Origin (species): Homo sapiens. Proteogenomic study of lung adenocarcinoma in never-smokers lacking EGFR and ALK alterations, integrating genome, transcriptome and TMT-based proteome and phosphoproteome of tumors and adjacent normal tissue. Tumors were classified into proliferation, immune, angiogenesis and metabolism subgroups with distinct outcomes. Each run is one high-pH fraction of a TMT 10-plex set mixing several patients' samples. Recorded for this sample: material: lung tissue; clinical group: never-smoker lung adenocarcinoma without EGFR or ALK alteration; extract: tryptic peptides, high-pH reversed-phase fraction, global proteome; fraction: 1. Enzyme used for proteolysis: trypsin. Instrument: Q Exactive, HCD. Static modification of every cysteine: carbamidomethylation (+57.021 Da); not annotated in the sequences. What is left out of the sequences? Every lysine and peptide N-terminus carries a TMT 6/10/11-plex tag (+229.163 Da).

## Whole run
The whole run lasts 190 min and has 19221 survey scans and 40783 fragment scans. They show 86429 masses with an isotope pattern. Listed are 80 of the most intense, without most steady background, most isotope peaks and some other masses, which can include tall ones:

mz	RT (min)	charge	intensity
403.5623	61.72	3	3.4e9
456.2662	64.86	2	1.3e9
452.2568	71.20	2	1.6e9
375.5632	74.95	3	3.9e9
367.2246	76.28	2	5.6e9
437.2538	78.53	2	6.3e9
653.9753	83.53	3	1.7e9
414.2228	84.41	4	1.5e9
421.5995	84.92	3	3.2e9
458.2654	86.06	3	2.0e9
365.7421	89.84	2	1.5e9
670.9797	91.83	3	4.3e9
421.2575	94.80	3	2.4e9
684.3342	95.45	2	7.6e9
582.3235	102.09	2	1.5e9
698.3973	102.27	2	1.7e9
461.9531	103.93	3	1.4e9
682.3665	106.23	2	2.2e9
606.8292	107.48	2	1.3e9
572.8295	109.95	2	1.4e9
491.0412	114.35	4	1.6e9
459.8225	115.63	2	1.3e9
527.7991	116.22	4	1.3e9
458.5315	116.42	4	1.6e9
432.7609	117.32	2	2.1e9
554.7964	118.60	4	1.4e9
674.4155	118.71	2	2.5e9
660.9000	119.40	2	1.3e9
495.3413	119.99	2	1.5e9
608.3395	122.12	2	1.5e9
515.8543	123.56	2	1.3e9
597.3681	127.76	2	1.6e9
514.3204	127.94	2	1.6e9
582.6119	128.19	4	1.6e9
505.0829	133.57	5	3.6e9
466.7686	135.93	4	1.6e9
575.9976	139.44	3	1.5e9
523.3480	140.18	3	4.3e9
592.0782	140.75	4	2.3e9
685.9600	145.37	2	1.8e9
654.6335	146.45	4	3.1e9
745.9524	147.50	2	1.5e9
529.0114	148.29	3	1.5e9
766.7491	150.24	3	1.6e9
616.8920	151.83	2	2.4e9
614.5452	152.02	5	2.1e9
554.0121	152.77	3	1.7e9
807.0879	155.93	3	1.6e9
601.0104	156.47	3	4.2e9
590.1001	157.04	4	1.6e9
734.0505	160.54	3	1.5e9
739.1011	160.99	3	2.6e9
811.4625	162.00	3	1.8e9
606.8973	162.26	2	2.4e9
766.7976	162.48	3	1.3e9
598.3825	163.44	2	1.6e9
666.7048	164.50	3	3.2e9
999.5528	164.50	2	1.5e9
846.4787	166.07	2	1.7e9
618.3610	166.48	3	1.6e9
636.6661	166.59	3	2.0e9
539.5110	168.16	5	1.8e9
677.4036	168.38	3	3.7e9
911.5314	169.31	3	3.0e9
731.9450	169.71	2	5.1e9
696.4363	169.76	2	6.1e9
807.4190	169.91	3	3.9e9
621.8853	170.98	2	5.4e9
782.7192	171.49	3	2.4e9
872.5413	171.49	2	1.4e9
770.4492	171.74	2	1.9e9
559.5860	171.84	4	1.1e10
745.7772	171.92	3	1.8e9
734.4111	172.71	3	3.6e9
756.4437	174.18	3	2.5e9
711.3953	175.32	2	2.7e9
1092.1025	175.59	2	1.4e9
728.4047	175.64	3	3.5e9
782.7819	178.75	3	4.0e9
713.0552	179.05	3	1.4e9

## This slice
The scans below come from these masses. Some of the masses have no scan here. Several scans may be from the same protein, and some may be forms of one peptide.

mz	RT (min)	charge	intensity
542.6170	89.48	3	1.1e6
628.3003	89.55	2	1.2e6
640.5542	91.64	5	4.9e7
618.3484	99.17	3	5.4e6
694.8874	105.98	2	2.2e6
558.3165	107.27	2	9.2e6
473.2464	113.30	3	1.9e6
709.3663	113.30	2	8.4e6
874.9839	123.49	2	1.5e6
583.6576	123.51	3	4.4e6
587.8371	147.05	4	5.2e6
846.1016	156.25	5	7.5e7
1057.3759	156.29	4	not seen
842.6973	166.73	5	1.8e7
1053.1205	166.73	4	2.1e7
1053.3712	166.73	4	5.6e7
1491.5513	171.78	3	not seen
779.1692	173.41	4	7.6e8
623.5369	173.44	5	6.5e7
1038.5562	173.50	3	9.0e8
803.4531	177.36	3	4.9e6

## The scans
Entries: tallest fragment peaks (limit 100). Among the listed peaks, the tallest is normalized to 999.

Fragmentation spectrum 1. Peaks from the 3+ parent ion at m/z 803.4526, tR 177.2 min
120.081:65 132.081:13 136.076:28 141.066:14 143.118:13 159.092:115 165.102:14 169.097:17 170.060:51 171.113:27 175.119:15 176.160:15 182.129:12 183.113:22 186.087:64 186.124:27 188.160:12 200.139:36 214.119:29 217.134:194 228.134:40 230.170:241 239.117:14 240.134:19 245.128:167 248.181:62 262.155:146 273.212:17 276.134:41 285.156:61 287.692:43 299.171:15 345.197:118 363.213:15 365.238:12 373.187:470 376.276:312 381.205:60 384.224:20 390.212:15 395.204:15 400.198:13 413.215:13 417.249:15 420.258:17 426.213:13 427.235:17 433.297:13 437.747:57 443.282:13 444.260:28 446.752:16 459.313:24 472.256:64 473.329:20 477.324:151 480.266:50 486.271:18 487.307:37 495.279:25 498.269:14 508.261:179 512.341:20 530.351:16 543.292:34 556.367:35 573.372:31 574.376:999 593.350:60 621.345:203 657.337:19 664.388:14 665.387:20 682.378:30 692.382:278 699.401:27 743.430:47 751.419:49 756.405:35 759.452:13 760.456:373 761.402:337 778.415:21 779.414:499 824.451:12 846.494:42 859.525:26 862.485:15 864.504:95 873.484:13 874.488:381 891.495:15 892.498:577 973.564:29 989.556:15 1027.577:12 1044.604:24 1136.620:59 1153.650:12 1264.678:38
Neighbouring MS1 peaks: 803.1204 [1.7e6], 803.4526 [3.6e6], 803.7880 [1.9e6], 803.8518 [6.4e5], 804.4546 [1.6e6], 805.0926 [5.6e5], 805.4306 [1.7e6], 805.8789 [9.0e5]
Fragment matches: 376.276 is y1 +K, 477.324 is y2 +T, 574.376 is y3 +P, 287.692 is y3++, 760.456 is y4 +W, 859.525 is y5 +V, 973.564 is y6 +N, 1044.604 is y7 +A, 345.197 is b1 +D, 508.261 is b2 +Y, 621.345 is b3 +I, 692.382 is b4 +A, 779.414 is b5 +S, 892.498 is b6 +L, 989.556 is b7 +P, 1136.620 is b8 +F, 1264.678 is b9 +Q, 459.313 is y2-H2O, 556.367 is y3-H2O, 743.430 is y4-NH3, 1027.577 is y7-NH3, 761.402 is b5-H2O, 874.488 is b6-H2O, 480.266 is a2, 593.350 is a3, 664.388 is a4, 751.419 is a5, 864.504 is a6, 143.118 is internal-VA-CO, 171.113 is internal-VA, 186.087 is internal-AN, 186.124 is internal-NV-CO, 200.139 is internal-QV-CO, 214.119 is internal-NV, 217.134 is internal-PF-CO, 228.134 is internal-QV, 245.128 is internal-PF, 276.134 is internal-FQ, 285.156 is internal-VAN, 299.171 is internal-QVA, 373.187 is internal-PFQ, 384.224 is internal-VANV, 400.198 is internal-NVW, 413.215 is internal-QVAN, 472.256 is internal-PFQV, 486.271 is internal-LPFQ, 543.292 is internal-PFQVA, 657.337 is internal-PFQVAN, 120.081 is Imm-F, 136.076 is Imm-Y, 159.092 is Imm-W, 230.170 is whole tag, 665.387 is a4 iso1
Matches:
  DYIASLPFQVANVWPTK with an M+1 precursor [99%]
Protein: Anaphase-promoting complex subunit 1 (ANAPC1, Q9H1A4)

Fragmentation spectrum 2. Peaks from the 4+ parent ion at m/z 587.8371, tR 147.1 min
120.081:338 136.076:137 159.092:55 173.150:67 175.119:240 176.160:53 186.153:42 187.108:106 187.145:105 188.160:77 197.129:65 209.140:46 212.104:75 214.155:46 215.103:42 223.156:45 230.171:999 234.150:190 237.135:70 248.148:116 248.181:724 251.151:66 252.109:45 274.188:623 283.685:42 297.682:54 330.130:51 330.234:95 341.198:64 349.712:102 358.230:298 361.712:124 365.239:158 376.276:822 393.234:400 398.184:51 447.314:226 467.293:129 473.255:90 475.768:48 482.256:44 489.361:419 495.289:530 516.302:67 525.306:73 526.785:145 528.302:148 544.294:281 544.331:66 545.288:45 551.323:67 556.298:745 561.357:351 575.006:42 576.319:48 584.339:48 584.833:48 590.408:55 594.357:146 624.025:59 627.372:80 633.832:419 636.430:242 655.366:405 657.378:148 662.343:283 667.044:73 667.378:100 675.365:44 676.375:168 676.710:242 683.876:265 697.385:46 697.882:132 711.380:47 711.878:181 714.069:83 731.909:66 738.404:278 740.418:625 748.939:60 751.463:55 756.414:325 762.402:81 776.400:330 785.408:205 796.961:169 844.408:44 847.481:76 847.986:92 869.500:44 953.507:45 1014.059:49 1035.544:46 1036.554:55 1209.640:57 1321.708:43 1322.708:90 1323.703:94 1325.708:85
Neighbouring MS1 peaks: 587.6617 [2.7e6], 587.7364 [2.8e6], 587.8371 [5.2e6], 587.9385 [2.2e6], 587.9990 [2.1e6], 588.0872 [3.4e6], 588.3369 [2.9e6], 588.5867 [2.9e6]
Fragment matches: 376.276 is y1 +K, 489.361 is y2 +I, 636.430 is y3 +F, 751.463 is y4 +D, 551.323 is y7++ +GHR, 683.876 is y10++ +D(-h2o)AP, 740.418 is y11++ +I, 796.961 is y12++ +I, 847.481 is y13++ +T, 393.234 is b1 +Y, 556.298 is b2 +Y, 655.366 is b3 +V, 756.414 is b4 +T, 869.500 is b5 +I, 675.365 is y10-NH3++, 731.909 is y11-NH3++, 738.404 is b4-H2O, 365.239 is a1, 528.302 is a2, 627.372 is a3, 120.081 is Imm-F, 136.076 is Imm-Y, 230.171 is whole tag, 847.986 is y13++ iso1
Matches:
  YYVTIID(-h2o)APGHRDFIK [80%]
  none of these [20%]
Protein: Elongation factor 1-alpha 1 (EEF1A1, P68104) (or a close relative), if the peptide is right

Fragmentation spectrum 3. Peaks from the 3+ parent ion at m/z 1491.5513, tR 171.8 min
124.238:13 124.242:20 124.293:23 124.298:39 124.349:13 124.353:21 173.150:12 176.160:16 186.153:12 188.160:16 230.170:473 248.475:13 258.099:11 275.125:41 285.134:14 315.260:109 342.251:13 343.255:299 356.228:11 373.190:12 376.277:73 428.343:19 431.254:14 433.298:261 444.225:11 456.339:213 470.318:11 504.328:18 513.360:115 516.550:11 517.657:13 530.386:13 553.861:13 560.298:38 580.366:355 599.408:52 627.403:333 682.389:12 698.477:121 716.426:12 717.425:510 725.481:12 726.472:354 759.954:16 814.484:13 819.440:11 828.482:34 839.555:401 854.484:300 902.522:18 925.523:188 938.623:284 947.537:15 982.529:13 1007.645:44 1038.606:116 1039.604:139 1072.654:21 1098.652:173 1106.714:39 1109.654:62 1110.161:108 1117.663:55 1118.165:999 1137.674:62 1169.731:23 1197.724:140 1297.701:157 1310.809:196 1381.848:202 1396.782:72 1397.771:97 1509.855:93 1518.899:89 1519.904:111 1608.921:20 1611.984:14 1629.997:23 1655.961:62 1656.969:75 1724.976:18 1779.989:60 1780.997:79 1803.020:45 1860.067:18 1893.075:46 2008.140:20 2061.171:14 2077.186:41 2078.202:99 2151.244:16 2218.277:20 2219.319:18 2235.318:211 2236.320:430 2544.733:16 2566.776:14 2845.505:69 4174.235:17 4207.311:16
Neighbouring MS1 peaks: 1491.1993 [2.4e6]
Fragment matches: no assignments
Matches: unassigned

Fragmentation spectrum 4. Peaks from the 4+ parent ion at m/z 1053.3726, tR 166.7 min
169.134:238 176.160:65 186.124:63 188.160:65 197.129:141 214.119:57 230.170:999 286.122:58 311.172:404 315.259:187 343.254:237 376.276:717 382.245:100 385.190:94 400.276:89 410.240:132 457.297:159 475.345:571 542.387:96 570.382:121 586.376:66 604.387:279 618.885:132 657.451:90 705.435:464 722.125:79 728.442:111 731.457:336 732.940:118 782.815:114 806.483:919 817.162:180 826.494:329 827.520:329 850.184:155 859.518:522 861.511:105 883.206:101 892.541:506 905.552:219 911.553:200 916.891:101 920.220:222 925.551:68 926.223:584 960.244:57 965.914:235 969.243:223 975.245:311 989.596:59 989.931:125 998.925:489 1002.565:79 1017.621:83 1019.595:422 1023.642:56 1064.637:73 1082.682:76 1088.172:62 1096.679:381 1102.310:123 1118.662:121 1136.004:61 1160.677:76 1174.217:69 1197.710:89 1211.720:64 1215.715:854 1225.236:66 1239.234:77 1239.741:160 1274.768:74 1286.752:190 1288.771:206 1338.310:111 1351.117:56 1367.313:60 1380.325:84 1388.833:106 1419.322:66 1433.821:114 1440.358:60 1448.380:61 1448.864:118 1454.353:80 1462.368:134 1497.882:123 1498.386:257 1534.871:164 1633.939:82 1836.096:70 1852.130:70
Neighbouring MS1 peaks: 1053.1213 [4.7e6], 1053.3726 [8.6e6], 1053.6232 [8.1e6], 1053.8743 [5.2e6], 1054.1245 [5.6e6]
Fragment matches: 376.276 is y1 +K, 475.345 is y2 +V, 604.387 is y3 +E, 705.435 is y4 +T, 806.483 is y5 +T, 905.552 is y6 +V, 1019.595 is y7 +N, 1118.662 is y8 +V, 1215.715 is y9 +P, 1286.752 is y10 +A, 1433.821 is y11 +F, 1534.871 is y12 +T, 1633.939 is y13 +V, 343.254 is b1 +I, 400.276 is b2 +G, 457.297 is b3 +G, 570.382 is b4 +I, 827.520 is b7 +GTV, 1023.642 is b9 +PV, 618.885 is b11++ +GR, 732.940 is b13++ +VE, 861.511 is b16++ +TGV, 1096.679 is b18++ +LK, 731.457 is b18+++, 782.815 is b20+++ +PG, 1239.234 is b21++ +M, 826.494 is b21+++, 1288.771 is b22++ +V, 859.518 is b22+++, 1338.310 is b23++ +V, 892.541 is b23+++, 1388.833 is b24++ +T, 926.223 is b24+++, 1462.368 is b25++ +F, 975.245 is b25+++, 1497.882 is b26++ +A, 998.925 is b26+++, 1102.310 is b29+++ +PVN, 586.376 is y3-H2O, 1002.565 is y7-NH3, 1197.710 is y9-H2O, 1088.172 is b18-NH3++, 1380.325 is b24-NH3++, 315.259 is a1, 542.387 is a4, 169.134 is internal-VP-CO, 186.124 is internal-VN-CO, 197.129 is internal-VP, 214.119 is internal-VN, 286.122 is internal-PGM, 311.172 is internal-PVN, 385.190 is internal-PGMV, 410.240 is internal-PVNV, 230.170 is whole tag, 1239.741 is b21++ iso1, 1498.386 is b26++ iso1
Matches:
  IGGIGTVPVGRVETGVLKPGMVVTFAPVNVTTEVK with an M+1 precursor [99%]
Protein: Elongation factor 1-alpha 1 (EEF1A1, P68104) (or a close relative)

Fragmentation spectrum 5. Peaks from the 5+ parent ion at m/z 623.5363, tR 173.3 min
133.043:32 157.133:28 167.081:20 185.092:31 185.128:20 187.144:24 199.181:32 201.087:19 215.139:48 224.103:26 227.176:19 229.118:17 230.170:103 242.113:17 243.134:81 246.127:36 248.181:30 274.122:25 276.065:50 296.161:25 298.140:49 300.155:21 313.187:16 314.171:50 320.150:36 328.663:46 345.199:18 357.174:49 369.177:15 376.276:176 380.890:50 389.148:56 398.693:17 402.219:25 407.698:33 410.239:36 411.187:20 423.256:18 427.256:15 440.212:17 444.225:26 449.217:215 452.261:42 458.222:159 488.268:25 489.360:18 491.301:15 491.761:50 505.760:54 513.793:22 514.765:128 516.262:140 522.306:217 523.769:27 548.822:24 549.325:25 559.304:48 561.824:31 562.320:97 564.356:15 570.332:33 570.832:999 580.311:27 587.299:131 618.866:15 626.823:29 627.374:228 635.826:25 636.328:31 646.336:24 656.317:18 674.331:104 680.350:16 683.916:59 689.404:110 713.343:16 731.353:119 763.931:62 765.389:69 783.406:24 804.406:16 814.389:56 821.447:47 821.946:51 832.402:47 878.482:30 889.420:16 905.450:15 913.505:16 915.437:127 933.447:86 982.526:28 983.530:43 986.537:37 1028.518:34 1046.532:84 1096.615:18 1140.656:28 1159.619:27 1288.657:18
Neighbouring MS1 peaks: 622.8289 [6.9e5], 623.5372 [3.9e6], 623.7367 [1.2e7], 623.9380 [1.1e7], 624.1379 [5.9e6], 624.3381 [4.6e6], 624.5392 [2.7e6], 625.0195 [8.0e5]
Fragment matches: 376.276 is y1 +K, 491.301 is y2 +D, 689.404 is y4 +PT, 423.256 is y5++ +R, 522.306 is y7++ +PT, 1140.656 is y8 +P, 570.832 is y8++, 380.890 is y8+++, 627.374 is y9++ +L, 683.916 is y10++ +I, 763.931 is y11++ +C, 821.447 is y12++ +D, 913.505 is y14++ +AL, 345.199 is b1 +D, 402.219 is b2 +G, 516.262 is b3 +N, 587.299 is b4 +A, 674.331 is b5 +S, 731.353 is b6 +G, 832.402 is b7 +T, 933.447 is b8 +T, 1046.532 is b9 +L, 1159.619 is b10 +L, 1288.657 is b11 +E, 513.793 is y7-NH3++, 561.824 is y8-H2O++, 562.320 is y8-NH3++, 618.866 is y9-NH3++, 656.317 is b5-H2O, 713.343 is b6-H2O, 814.389 is b7-H2O, 915.437 is b8-H2O, 1028.518 is b9-H2O, 488.268 is a3, 559.304 is a4, 646.336 is a5, 804.406 is a7, 905.450 is a8, 157.133 is internal-AL-CO, 185.128 is internal-AL, 187.144 is internal-TL-CO, 199.181 is internal-LL-CO, 201.087 is internal-EA, 215.139 is internal-TL, 227.176 is internal-LL, 229.118 is internal-LD, 243.134 is internal-LE, 246.127 is internal-CI-CO, 274.122 is internal-CI, 276.065 is internal-DC, 296.161 is internal-PPT, 300.155 is internal-ALD, 314.171 is internal-LEA, 389.148 is internal-LDC, 427.256 is internal-LLEA, 452.261 is internal-PPTR, 133.043 is Imm-C(cam), 230.170 is whole tag, 821.946 is y12++ iso1
Matches:
  DGNASGTTLLEALDCILPPTRPTDK [99%]
Protein: Elongation factor 1-alpha 1 (EEF1A1, P68104) (or a close relative)

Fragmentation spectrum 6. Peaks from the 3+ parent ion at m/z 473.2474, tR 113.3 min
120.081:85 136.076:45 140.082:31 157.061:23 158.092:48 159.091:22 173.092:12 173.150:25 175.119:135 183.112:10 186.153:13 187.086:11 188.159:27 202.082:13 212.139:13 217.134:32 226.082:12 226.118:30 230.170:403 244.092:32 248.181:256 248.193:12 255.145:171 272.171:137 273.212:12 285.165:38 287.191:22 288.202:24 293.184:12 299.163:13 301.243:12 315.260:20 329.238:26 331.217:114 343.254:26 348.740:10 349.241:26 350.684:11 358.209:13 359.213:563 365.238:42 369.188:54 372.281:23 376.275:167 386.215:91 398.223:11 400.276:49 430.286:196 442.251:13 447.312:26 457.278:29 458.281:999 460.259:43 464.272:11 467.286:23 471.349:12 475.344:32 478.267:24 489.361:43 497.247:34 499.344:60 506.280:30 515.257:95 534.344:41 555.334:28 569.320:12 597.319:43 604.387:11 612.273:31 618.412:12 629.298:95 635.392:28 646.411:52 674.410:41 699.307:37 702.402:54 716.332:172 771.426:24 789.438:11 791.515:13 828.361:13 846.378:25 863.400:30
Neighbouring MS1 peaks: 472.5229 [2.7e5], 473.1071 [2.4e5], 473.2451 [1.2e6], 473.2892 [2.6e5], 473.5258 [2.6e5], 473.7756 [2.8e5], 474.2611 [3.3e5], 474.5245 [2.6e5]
Fragment matches: 175.119 is y1 +R, 272.171 is y2 +P, 386.215 is y3 +N, 515.257 is y4 +E, 629.298 is y5 +N, 716.332 is y6 +S, 863.400 is y7 +F, 359.213 is b1 +E, 458.281 is b2 +V, 555.334 is b3 +P, 702.402 is b4 +F, 789.438 is b5 +S, 158.092 is y1-NH3, 255.145 is y2-NH3, 369.188 is y3-NH3, 497.247 is y4-H2O, 612.273 is y5-NH3, 699.307 is y6-NH3, 846.378 is y7-NH3, 771.426 is b5-H2O, 331.217 is a1, 430.286 is a2, 674.410 is a4, 202.082 is internal-SN, 226.082 is internal-NE-H2O, 244.092 is internal-NE, 120.081 is Imm-F, 230.170 is whole tag
Matches:
  EVPFSNENPR [99%]
Protein: Phosphatidylinositol 3,4,5-trisphosphate 5-phosphatase 1 (INPP5D, Q92835)

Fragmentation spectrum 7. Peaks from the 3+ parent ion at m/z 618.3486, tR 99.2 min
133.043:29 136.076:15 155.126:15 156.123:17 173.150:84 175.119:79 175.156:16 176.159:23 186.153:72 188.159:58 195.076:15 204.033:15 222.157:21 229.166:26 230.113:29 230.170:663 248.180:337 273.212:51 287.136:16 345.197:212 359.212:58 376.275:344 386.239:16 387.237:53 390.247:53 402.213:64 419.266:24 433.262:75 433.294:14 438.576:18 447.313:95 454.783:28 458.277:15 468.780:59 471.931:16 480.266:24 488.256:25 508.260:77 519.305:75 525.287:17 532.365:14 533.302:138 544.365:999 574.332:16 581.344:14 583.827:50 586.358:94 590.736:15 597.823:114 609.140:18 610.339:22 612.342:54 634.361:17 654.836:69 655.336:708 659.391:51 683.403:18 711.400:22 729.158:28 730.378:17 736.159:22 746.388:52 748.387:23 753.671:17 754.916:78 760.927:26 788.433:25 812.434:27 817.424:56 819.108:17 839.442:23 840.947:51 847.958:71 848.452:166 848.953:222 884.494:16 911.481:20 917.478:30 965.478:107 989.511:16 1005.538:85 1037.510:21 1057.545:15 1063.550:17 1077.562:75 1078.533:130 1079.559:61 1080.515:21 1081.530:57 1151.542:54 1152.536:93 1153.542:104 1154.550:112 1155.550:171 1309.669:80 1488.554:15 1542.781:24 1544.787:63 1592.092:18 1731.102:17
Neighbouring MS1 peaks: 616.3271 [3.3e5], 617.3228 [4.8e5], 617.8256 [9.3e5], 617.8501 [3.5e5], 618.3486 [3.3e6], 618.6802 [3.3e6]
Fragment matches: 376.275 is y1 +K, 447.313 is y2 +A, 544.365 is y3 +P, 659.391 is y4 +D, 788.433 is y5 +E, 917.478 is y6 +E, 754.916 is y9++ +YKA, 345.197 is b1 +D, 508.260 is b2 +Y, 433.262 is b3++ +K, 468.780 is b4++ +A, 533.302 is b5++ +E, 597.823 is b6++ +E, 1309.669 is b7 +D, 655.336 is b7++, 730.378 is b9-H2O++, 480.266 is a2, 612.342 is p-H2O+++, 136.076 is Imm-Y, 230.170 is whole tag
Matches:
  DYKAEEDPAK [99%]
Protein: Phosphatidylinositol transfer protein alpha isoform (PITPNA, Q00169)

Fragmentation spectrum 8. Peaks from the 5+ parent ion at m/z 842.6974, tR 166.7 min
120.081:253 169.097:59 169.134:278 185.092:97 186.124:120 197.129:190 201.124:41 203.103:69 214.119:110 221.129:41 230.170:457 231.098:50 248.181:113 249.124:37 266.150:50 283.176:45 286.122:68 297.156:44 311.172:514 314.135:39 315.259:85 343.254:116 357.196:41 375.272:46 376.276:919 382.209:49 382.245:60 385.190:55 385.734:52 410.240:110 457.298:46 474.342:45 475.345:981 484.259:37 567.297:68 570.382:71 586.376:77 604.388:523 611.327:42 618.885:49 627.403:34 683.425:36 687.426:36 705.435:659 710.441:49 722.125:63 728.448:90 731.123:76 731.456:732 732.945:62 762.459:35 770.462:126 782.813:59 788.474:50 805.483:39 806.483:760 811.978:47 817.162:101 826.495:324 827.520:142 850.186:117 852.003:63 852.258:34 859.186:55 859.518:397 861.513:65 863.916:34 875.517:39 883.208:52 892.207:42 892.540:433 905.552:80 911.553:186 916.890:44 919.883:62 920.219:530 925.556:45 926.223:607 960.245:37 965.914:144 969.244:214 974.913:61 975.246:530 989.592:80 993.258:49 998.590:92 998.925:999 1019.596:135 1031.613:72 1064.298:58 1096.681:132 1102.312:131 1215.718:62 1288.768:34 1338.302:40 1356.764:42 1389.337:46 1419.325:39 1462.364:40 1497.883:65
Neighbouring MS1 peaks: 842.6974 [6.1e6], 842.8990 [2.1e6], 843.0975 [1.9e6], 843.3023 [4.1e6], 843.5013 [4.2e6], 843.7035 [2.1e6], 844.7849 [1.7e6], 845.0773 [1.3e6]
Fragment matches: 376.276 is y1 +K, 475.345 is y2 +V, 604.388 is y3 +E, 705.435 is y4 +T, 806.483 is y5 +T, 905.552 is y6 +V, 1019.596 is y7 +N, 1215.718 is y9 +PV, 343.254 is b1 +I, 457.298 is b3 +GG, 570.382 is b4 +I, 627.403 is b5 +G, 728.448 is b6 +T, 827.520 is b7 +V, 618.885 is b11++, 732.945 is b13++ +VE, 811.978 is b15++ +TG, 861.513 is b16++ +V, 1096.681 is b18++ +LK, 731.456 is b18+++, 782.813 is b20+++ +PG, 826.495 is b21+++ +M, 1288.768 is b22++ +V, 859.518 is b22+++, 1338.302 is b23++ +V, 892.540 is b23+++, 926.223 is b24+++ +T, 1462.364 is b25++ +F, 975.246 is b25+++, 1497.883 is b26++ +A, 998.925 is b26+++, 1064.298 is b28+++ +PV, 1102.312 is b29+++ +N, 586.376 is y3-H2O, 687.426 is y4-H2O, 788.474 is y5-H2O, 710.441 is b6-H2O, 315.259 is a1, 169.097 is internal-AP, 169.134 is internal-VP-CO, 185.092 is internal-TT-H2O, 186.124 is internal-VN-CO, 197.129 is internal-VP, 201.124 is internal-TV, 203.103 is internal-TT, 214.119 is internal-VN, 221.129 is internal-TF-CO, 231.098 is internal-ET, 249.124 is internal-TF, 286.122 is internal-PGM, 311.172 is internal-PVN, 382.209 is internal-APVN, 385.190 is internal-PGMV, 410.240 is internal-PVNV, 484.259 is internal-PGMVV, 120.081 is Imm-F, 230.170 is whole tag
Matches:
  IGGIGTVPVGRVETGVLKPGMVVTFAPVNVTTEVK [99%]
Protein: Elongation factor 1-alpha 1 (EEF1A1, P68104) (or a close relative)

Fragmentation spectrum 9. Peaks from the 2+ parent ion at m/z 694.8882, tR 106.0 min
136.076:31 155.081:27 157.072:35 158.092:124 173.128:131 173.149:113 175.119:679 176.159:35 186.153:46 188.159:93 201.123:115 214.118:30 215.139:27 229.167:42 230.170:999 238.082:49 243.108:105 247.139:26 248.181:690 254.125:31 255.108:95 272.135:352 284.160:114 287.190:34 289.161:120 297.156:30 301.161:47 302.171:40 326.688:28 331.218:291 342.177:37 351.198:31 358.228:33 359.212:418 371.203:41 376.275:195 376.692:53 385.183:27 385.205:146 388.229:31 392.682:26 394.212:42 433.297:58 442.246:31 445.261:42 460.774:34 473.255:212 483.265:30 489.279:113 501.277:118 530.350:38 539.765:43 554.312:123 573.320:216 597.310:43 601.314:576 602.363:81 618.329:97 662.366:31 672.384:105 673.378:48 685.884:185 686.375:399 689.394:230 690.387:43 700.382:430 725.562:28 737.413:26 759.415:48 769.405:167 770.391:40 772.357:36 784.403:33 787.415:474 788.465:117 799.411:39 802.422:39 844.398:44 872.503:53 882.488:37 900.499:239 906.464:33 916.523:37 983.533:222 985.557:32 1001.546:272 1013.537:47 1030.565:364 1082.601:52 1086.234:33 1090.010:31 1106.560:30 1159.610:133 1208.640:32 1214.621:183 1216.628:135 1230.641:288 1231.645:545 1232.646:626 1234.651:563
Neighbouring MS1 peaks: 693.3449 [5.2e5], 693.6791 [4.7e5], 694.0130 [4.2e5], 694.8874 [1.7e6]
Fragment matches: 175.119 is y1 +R, 289.161 is y2 +N, 388.229 is y3 +V, 489.279 is y4 +T, 602.363 is y5 +L, 689.394 is y6 +S, 788.465 is y7 +V, 916.523 is y8 +Q, 1030.565 is y9 +N, 359.212 is b1 +E, 473.255 is b2 +N, 601.314 is b3 +Q, 700.382 is b4 +V, 787.415 is b5 +S, 900.499 is b6 +L, 1001.546 is b7 +T, 158.092 is y1-NH3, 272.135 is y2-NH3, 371.203 is y3-NH3, 1013.537 is y9-NH3, 769.405 is b5-H2O, 770.391 is b5-NH3, 882.488 is b6-H2O, 983.533 is b7-H2O, 1082.601 is b8-H2O, 331.218 is a1, 445.261 is a2, 573.320 is a3, 672.384 is a4, 759.415 is a5, 872.503 is a6, 685.884 is p-H2O++, 686.375 is p-NH3++, 173.128 is internal-SL-CO, 201.123 is internal-SL, 214.118 is internal-VN, 215.139 is internal-LT, 243.108 is internal-NQ, 284.160 is internal-SLT-H2O, 302.171 is internal-SLT, 342.177 is internal-NQV, 230.170 is whole tag
Matches:
  ENQVSLTVNR [99%]
Protein: Immunoglobulin superfamily member 6 (IGSF6, O95976)

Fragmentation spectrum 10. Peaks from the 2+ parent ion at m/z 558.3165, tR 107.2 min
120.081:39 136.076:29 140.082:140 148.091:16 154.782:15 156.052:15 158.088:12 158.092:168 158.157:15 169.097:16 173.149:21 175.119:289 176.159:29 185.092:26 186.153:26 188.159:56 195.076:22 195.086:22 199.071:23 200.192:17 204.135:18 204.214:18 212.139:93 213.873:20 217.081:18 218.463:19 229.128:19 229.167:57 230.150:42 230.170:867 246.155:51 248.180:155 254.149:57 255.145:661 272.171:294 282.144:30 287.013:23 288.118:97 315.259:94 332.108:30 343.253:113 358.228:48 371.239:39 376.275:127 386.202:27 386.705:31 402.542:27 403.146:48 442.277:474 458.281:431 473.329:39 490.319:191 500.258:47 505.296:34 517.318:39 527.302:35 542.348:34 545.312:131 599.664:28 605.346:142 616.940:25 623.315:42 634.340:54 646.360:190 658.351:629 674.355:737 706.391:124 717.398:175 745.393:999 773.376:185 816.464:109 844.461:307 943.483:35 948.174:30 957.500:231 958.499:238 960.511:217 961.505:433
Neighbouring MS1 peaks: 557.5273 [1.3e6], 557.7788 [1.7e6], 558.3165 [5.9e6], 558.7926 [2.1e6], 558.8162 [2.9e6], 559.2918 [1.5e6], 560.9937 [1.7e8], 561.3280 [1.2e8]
Fragment matches: 175.119 is y1 +R, 272.171 is y2 +P, 371.239 is y3 +V, 442.277 is y4 +A, 658.351 is y6 +SE, 773.376 is y7 +D, 343.253 is b1 +L, 458.281 is b2 +D, 545.312 is b3 +S, 674.355 is b4 +E, 745.393 is b5 +A, 844.461 is b6 +V, 158.092 is y1-NH3, 255.145 is y2-NH3, 527.302 is b3-H2O, 315.259 is a1, 517.318 is a3, 646.360 is a4, 717.398 is a5, 816.464 is a6, 199.071 is internal-SE-H2O, 217.081 is internal-SE, 288.118 is internal-SEA, 332.108 is internal-DSE, 403.146 is internal-DSEA, 230.170 is whole tag
Matches:
  LDSEAVPR [99%]
Protein: GEM-interacting protein (GMIP, Q9P107)

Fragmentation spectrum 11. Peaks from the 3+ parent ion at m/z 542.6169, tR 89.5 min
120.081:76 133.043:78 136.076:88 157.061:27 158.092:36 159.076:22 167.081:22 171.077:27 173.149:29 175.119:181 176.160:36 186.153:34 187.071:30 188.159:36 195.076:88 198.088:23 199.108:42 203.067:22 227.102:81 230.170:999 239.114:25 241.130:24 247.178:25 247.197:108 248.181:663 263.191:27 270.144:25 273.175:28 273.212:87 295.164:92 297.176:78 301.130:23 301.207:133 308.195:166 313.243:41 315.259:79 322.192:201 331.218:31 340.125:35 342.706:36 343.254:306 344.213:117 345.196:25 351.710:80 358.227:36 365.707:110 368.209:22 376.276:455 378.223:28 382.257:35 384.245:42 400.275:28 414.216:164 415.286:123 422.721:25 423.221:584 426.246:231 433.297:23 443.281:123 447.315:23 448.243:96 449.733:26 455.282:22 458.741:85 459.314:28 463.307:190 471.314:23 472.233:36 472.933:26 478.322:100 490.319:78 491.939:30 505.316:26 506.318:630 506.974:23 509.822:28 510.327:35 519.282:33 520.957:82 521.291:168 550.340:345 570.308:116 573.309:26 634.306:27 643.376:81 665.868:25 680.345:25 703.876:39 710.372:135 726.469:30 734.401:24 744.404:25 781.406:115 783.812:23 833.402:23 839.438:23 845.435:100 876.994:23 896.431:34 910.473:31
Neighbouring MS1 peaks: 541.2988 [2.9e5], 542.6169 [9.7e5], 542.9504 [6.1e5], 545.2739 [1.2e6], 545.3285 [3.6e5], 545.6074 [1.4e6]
Fragment matches: 376.276 is y1 +K, 463.307 is y2 +S, 550.340 is y3 +S, 710.372 is y4 +C, 781.406 is y5 +A, 896.431 is y6 +D, 343.254 is b1 +L, 506.318 is b2 +Y, 643.376 is b3 +H, 322.192 is b3++, 365.707 is b4++ +S, 845.435 is b5 +D, 423.221 is b5++, 458.741 is b6++ +A, 414.216 is b5-H2O++, 449.733 is b6-H2O++, 315.259 is a1, 478.322 is a2, 159.076 is internal-DA-CO, 187.071 is internal-DA, 203.067 is internal-SD, 301.130 is internal-YH, 340.125 is internal-HSD, 133.043 is Imm-C(cam), 136.076 is Imm-Y, 230.170 is whole tag
Matches:
  LYHSDACSSK [99%]
Protein: Transmembrane protease serine 2 (TMPRSS2, O15393)

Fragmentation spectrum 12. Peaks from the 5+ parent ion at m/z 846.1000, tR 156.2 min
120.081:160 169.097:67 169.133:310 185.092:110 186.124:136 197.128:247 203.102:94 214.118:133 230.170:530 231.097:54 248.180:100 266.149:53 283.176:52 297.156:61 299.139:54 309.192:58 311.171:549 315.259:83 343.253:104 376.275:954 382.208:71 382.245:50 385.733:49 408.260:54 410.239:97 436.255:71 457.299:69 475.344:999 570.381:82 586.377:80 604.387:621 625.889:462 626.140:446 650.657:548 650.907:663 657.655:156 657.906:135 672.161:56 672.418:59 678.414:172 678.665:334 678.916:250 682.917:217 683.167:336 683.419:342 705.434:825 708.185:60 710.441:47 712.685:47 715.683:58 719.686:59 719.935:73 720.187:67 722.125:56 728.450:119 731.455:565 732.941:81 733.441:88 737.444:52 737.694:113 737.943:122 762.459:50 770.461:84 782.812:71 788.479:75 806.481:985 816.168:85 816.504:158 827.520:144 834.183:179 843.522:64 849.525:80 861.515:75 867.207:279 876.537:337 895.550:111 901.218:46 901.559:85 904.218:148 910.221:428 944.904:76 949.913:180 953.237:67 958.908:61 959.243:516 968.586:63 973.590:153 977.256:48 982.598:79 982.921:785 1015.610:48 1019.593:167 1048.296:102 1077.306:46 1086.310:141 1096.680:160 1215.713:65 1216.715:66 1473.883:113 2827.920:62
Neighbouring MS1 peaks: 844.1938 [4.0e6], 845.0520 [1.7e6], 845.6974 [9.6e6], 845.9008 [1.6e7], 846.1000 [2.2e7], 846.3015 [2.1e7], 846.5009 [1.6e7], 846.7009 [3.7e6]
Fragment matches: 376.275 is y1 +K, 475.344 is y2 +V, 604.387 is y3 +E, 705.434 is y4 +T, 806.481 is y5 +T, 1019.593 is y7 +NV, 1215.713 is y9 +PV, 343.253 is b1 +I, 457.299 is b3 +GG, 570.381 is b4 +I, 728.450 is b6 +GT, 827.520 is b7 +V, 732.941 is b13++, 861.515 is b16++ +TGV, 1096.680 is b18++ +LK, 731.455 is b18+++, 586.377 is y3-H2O, 710.441 is b6-H2O, 315.259 is a1, 311.171 is internal-PVN, 382.208 is internal-APVN, 410.239 is internal-PVNV, 120.081 is Imm-F, 230.170 is whole tag, 733.441 is b13++ iso1, 1216.715 is y9 iso1
Matches:
  IGGIGTVPVGRVETGVLKP(ox)GMVVTFAPVNVTTEVK with an M+1 precursor [65%]
  IGGIGTVPVGRVETGVLKPGM(ox)VVTFAPVNVTTEVK with an M+1 precursor [25%]
These differ only in where the modification sits.
Protein: Elongation factor 1-alpha 1 (EEF1A1, P68104) (or a close relative)

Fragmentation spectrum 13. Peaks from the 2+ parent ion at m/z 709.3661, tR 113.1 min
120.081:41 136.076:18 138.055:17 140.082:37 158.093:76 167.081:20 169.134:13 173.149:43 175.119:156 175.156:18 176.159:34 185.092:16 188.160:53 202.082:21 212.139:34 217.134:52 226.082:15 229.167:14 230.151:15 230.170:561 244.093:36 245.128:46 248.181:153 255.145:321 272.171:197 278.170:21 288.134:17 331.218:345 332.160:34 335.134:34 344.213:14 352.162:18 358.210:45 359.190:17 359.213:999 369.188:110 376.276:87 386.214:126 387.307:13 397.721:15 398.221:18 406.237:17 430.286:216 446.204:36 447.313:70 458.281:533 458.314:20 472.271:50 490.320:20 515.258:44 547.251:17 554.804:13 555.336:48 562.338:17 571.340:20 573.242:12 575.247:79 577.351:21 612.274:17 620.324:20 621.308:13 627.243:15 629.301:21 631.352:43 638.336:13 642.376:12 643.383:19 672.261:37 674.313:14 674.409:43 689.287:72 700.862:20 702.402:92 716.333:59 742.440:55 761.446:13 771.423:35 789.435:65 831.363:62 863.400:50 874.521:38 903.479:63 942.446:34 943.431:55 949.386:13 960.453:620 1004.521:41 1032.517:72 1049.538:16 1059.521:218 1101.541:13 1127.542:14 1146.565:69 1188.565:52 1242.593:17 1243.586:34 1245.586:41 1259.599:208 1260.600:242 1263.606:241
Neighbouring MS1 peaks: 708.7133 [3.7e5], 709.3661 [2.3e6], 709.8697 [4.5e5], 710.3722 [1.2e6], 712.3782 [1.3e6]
Same neutral mass as scan 6, in a different charge state and at about the same time. Shared peaks include that scan's b5, y1, y2, y3, y4, y5, y6 and y7.
Fragment matches: 175.119 is y1 +R, 272.171 is y2 +P, 386.214 is y3 +N, 515.258 is y4 +E, 629.301 is y5 +N, 716.333 is y6 +S, 863.400 is y7 +F, 960.453 is y8 +P, 1059.521 is y9 +V, 359.213 is b1 +E, 458.281 is b2 +V, 555.336 is b3 +P, 702.402 is b4 +F, 789.435 is b5 +S, 903.479 is b6 +N, 1032.517 is b7 +E, 1146.565 is b8 +N, 158.093 is y1-NH3, 255.145 is y2-NH3, 369.188 is y3-NH3, 612.274 is y5-NH3, 942.446 is y8-H2O, 943.431 is y8-NH3, 771.423 is b5-H2O, 331.218 is a1, 430.286 is a2, 674.409 is a4, 1004.521 is a7, 202.082 is internal-SN, 217.134 is internal-PF-CO, 226.082 is internal-NE-H2O, 244.093 is internal-NE, 245.128 is internal-PF, 332.160 is internal-PFS, 446.204 is internal-PFSN, 575.247 is internal-PFSNE, 689.287 is internal-PFSNEN, 120.081 is Imm-F, 230.170 is whole tag
Matches:
  EVPFSNENPR [99%]
Protein: Phosphatidylinositol 3,4,5-trisphosphate 5-phosphatase 1 (INPP5D, Q92835)

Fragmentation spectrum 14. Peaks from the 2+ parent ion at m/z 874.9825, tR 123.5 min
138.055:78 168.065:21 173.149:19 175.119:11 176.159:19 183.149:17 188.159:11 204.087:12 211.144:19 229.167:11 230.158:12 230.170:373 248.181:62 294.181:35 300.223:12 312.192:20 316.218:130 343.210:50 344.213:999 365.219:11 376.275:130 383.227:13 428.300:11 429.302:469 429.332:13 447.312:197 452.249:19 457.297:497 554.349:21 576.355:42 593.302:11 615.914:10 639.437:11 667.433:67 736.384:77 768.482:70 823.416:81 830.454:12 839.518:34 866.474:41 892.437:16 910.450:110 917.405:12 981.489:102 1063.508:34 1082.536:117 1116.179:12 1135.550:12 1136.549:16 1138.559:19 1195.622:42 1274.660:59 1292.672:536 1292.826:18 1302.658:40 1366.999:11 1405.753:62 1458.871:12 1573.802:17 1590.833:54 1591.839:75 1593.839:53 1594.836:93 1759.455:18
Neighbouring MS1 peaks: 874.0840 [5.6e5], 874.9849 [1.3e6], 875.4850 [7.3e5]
Fragment matches: 376.275 is y1 +K, 447.312 is y2 +A, 576.355 is y3 +E, 736.384 is y4 +C, 823.416 is y5 +S, 910.450 is y6 +S, 981.489 is y7 +A, 1082.536 is y8 +T, 1195.622 is y9 +L, 1292.672 is y10 +P, 1405.753 is y11 +I, 344.213 is b1 +N, 457.297 is b2 +I, 554.349 is b3 +P, 667.433 is b4 +L, 768.482 is b5 +T, 839.518 is b6 +A, 1302.658 is b10, 892.437 is y6-H2O, 1274.660 is y10-H2O, 316.218 is a1, 429.302 is a2, 639.437 is a4, 866.474 is p-NH3++, 183.149 is internal-IP-CO, 211.144 is internal-IP, 294.181 is internal-PLT-H2O, 312.192 is internal-PLT, 383.227 is internal-PLTA, 230.170 is whole tag
Matches:
  NIPLTASSCEAK [99%]
Protein: Phosphatidylinositol 3,4,5-trisphosphate 5-phosphatase 1 (INPP5D, Q92835)

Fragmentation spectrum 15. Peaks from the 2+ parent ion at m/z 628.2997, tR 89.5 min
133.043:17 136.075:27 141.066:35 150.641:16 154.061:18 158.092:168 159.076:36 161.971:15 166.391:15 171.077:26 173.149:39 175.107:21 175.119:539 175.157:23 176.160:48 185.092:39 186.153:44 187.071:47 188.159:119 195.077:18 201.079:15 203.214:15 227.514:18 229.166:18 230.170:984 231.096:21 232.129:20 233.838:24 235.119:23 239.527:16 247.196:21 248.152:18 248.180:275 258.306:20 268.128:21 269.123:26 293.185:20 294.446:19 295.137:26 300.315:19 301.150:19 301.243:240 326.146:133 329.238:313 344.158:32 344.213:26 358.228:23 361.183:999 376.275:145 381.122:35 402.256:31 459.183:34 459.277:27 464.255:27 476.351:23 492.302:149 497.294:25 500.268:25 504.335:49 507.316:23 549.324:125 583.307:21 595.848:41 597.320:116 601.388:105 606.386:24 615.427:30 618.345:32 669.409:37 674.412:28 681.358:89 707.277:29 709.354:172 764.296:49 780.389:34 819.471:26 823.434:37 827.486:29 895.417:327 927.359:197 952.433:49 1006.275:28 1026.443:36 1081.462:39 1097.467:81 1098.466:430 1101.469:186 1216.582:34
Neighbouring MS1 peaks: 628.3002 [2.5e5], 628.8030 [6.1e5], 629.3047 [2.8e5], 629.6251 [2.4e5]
Fragment matches: 175.119 is y1 +R, 361.183 is y3 +GE, 707.277 is y6 +CAD, 764.296 is y7 +G, 927.359 is y8 +Y, 329.238 is b1 +V, 492.302 is b2 +Y, 549.324 is b3 +G, 709.354 is b4 +C, 780.389 is b5 +A, 895.417 is b6 +D, 952.433 is b7 +G, 158.092 is y1-NH3, 344.158 is y3-NH3, 459.183 is y4-NH3, 301.243 is a1, 681.358 is a4, 159.076 is internal-AD-CO, 187.071 is internal-AD, 381.122 is internal-YGC, 133.043 is Imm-C(cam), 136.075 is Imm-Y, 230.170 is whole tag
Matches:
  VYGCADGER [99%]
Protein: Protein cordon-bleu (COBL, O75128)

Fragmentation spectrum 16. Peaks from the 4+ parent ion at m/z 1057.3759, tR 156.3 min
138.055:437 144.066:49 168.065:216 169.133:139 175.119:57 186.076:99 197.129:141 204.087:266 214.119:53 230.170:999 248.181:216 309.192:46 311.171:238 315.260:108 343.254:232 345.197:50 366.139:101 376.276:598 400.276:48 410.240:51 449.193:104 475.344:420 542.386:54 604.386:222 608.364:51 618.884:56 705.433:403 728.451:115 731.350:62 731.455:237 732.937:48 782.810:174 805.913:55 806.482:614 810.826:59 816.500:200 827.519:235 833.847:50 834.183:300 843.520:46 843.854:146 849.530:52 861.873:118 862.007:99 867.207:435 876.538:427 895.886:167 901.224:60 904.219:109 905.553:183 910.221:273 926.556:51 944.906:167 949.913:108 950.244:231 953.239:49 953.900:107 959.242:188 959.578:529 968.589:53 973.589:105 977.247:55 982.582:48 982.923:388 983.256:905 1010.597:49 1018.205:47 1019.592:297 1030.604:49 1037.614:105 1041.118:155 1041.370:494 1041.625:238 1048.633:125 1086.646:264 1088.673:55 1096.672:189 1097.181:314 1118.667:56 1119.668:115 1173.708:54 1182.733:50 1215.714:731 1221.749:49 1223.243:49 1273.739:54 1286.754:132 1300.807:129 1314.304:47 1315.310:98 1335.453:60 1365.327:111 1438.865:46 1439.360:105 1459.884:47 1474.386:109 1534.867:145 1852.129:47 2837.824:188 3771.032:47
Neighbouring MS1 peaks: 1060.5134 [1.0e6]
Fragment matches: 376.276 is y1 +K, 475.344 is y2 +V, 604.386 is y3 +E, 705.433 is y4 +T, 806.482 is y5 +T, 905.553 is y6 +V, 1019.592 is y7 +N, 1118.667 is y8 +V, 1215.714 is y9 +P, 608.364 is y9++, 1286.754 is y10 +A, 1534.867 is y12 +TF, 343.254 is b1 +I, 400.276 is b2 +G, 728.451 is b6, 827.519 is b7 +V, 618.884 is b11++, 732.937 is b13++ +VE, 1096.672 is b18++, 731.455 is b18+++, 1173.708 is b20++ +PG, 782.810 is b20+++, 315.260 is a1, 1041.118 is p-CH4SO++++, 311.171 is internal-PVN, 410.240 is internal-PVNV, 230.170 is whole tag, 1041.370 is p-CH4SO++++ iso1, 1041.625 is p-CH4SO++++ iso2, 1097.181 is b18++ iso1, 1119.668 is y8 iso1
Matches:
  IGGIGTVPVGRVETGVLKPGM(ox)VVTFAPVNVTTEVK with an M+1 precursor [60%]
  IGGIGTVPVGRVETGVLKP(ox)GMVVTFAPVNVTTEVK with an M+1 precursor [40%]
These differ only in where the modification sits.
Protein: Elongation factor 1-alpha 1 (EEF1A1, P68104) (or a close relative)

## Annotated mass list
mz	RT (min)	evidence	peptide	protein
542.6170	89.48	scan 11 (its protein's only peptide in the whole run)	LYHSDACSSK	TMPRSS2 (rests on one peptide)
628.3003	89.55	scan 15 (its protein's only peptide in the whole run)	VYGCADGER	COBL (rests on one peptide)
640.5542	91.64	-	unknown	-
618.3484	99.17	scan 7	DYKAEEDPAK	PITPNA
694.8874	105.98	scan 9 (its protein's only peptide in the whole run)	ENQVSLTVNR	IGSF6 (rests on one peptide)
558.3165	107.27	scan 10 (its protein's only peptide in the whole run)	LDSEAVPR	GMIP (rests on one peptide)
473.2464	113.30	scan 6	EVPFSNENPR	INPP5D
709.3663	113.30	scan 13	EVPFSNENPR	INPP5D
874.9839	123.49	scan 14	NIPLTASSCEAK	INPP5D
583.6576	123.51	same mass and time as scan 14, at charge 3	NIPLTASSCEAK	INPP5D
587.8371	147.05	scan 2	YYVTIID(-h2o)APGHRDFIK (uncertain)	EEF1A1 (or a close relative), if the peptide is right
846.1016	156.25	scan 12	IGGIGTVPVGRVETGVLKP(ox)GMVVTFAPVNVTTEVK with an M+1 precursor (site uncertain)	EEF1A1 (or a close relative)
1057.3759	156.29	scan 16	IGGIGTVPVGRVETGVLKPGM(ox)VVTFAPVNVTTEVK with an M+1 precursor (site uncertain)	EEF1A1 (or a close relative)
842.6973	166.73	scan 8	IGGIGTVPVGRVETGVLKPGMVVTFAPVNVTTEVK	EEF1A1 (or a close relative)
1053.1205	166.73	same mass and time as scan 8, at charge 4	IGGIGTVPVGRVETGVLKPGMVVTFAPVNVTTEVK	EEF1A1 (or a close relative)
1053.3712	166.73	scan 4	IGGIGTVPVGRVETGVLKPGMVVTFAPVNVTTEVK with an M+1 precursor	EEF1A1 (or a close relative)
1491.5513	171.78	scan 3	unknown	-
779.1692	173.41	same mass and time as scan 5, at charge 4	DGNASGTTLLEALDCILPPTRPTDK	EEF1A1 (or a close relative)
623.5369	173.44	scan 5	DGNASGTTLLEALDCILPPTRPTDK	EEF1A1 (or a close relative)
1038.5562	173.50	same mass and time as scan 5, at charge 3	DGNASGTTLLEALDCILPPTRPTDK	EEF1A1 (or a close relative)
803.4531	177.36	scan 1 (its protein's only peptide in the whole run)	DYIASLPFQVANVWPTK with an M+1 precursor	ANAPC1 (rests on one peptide)

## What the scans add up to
- Scans 4, 5, 8, 12 and 16: 2 peptides of Elongation factor 1-alpha 1 (EEF1A1, P68104). These scans cover residues 220-244 and 256-290 of its 462 residues. Each could also come from a close relative. Scan 2 may belong here too.
- Scans 6, 13 and 14: 2 peptides of Phosphatidylinositol 3,4,5-trisphosphate 5-phosphatase 1 (INPP5D, Q92835). These scans cover residues 130-151 of its 1189 residues.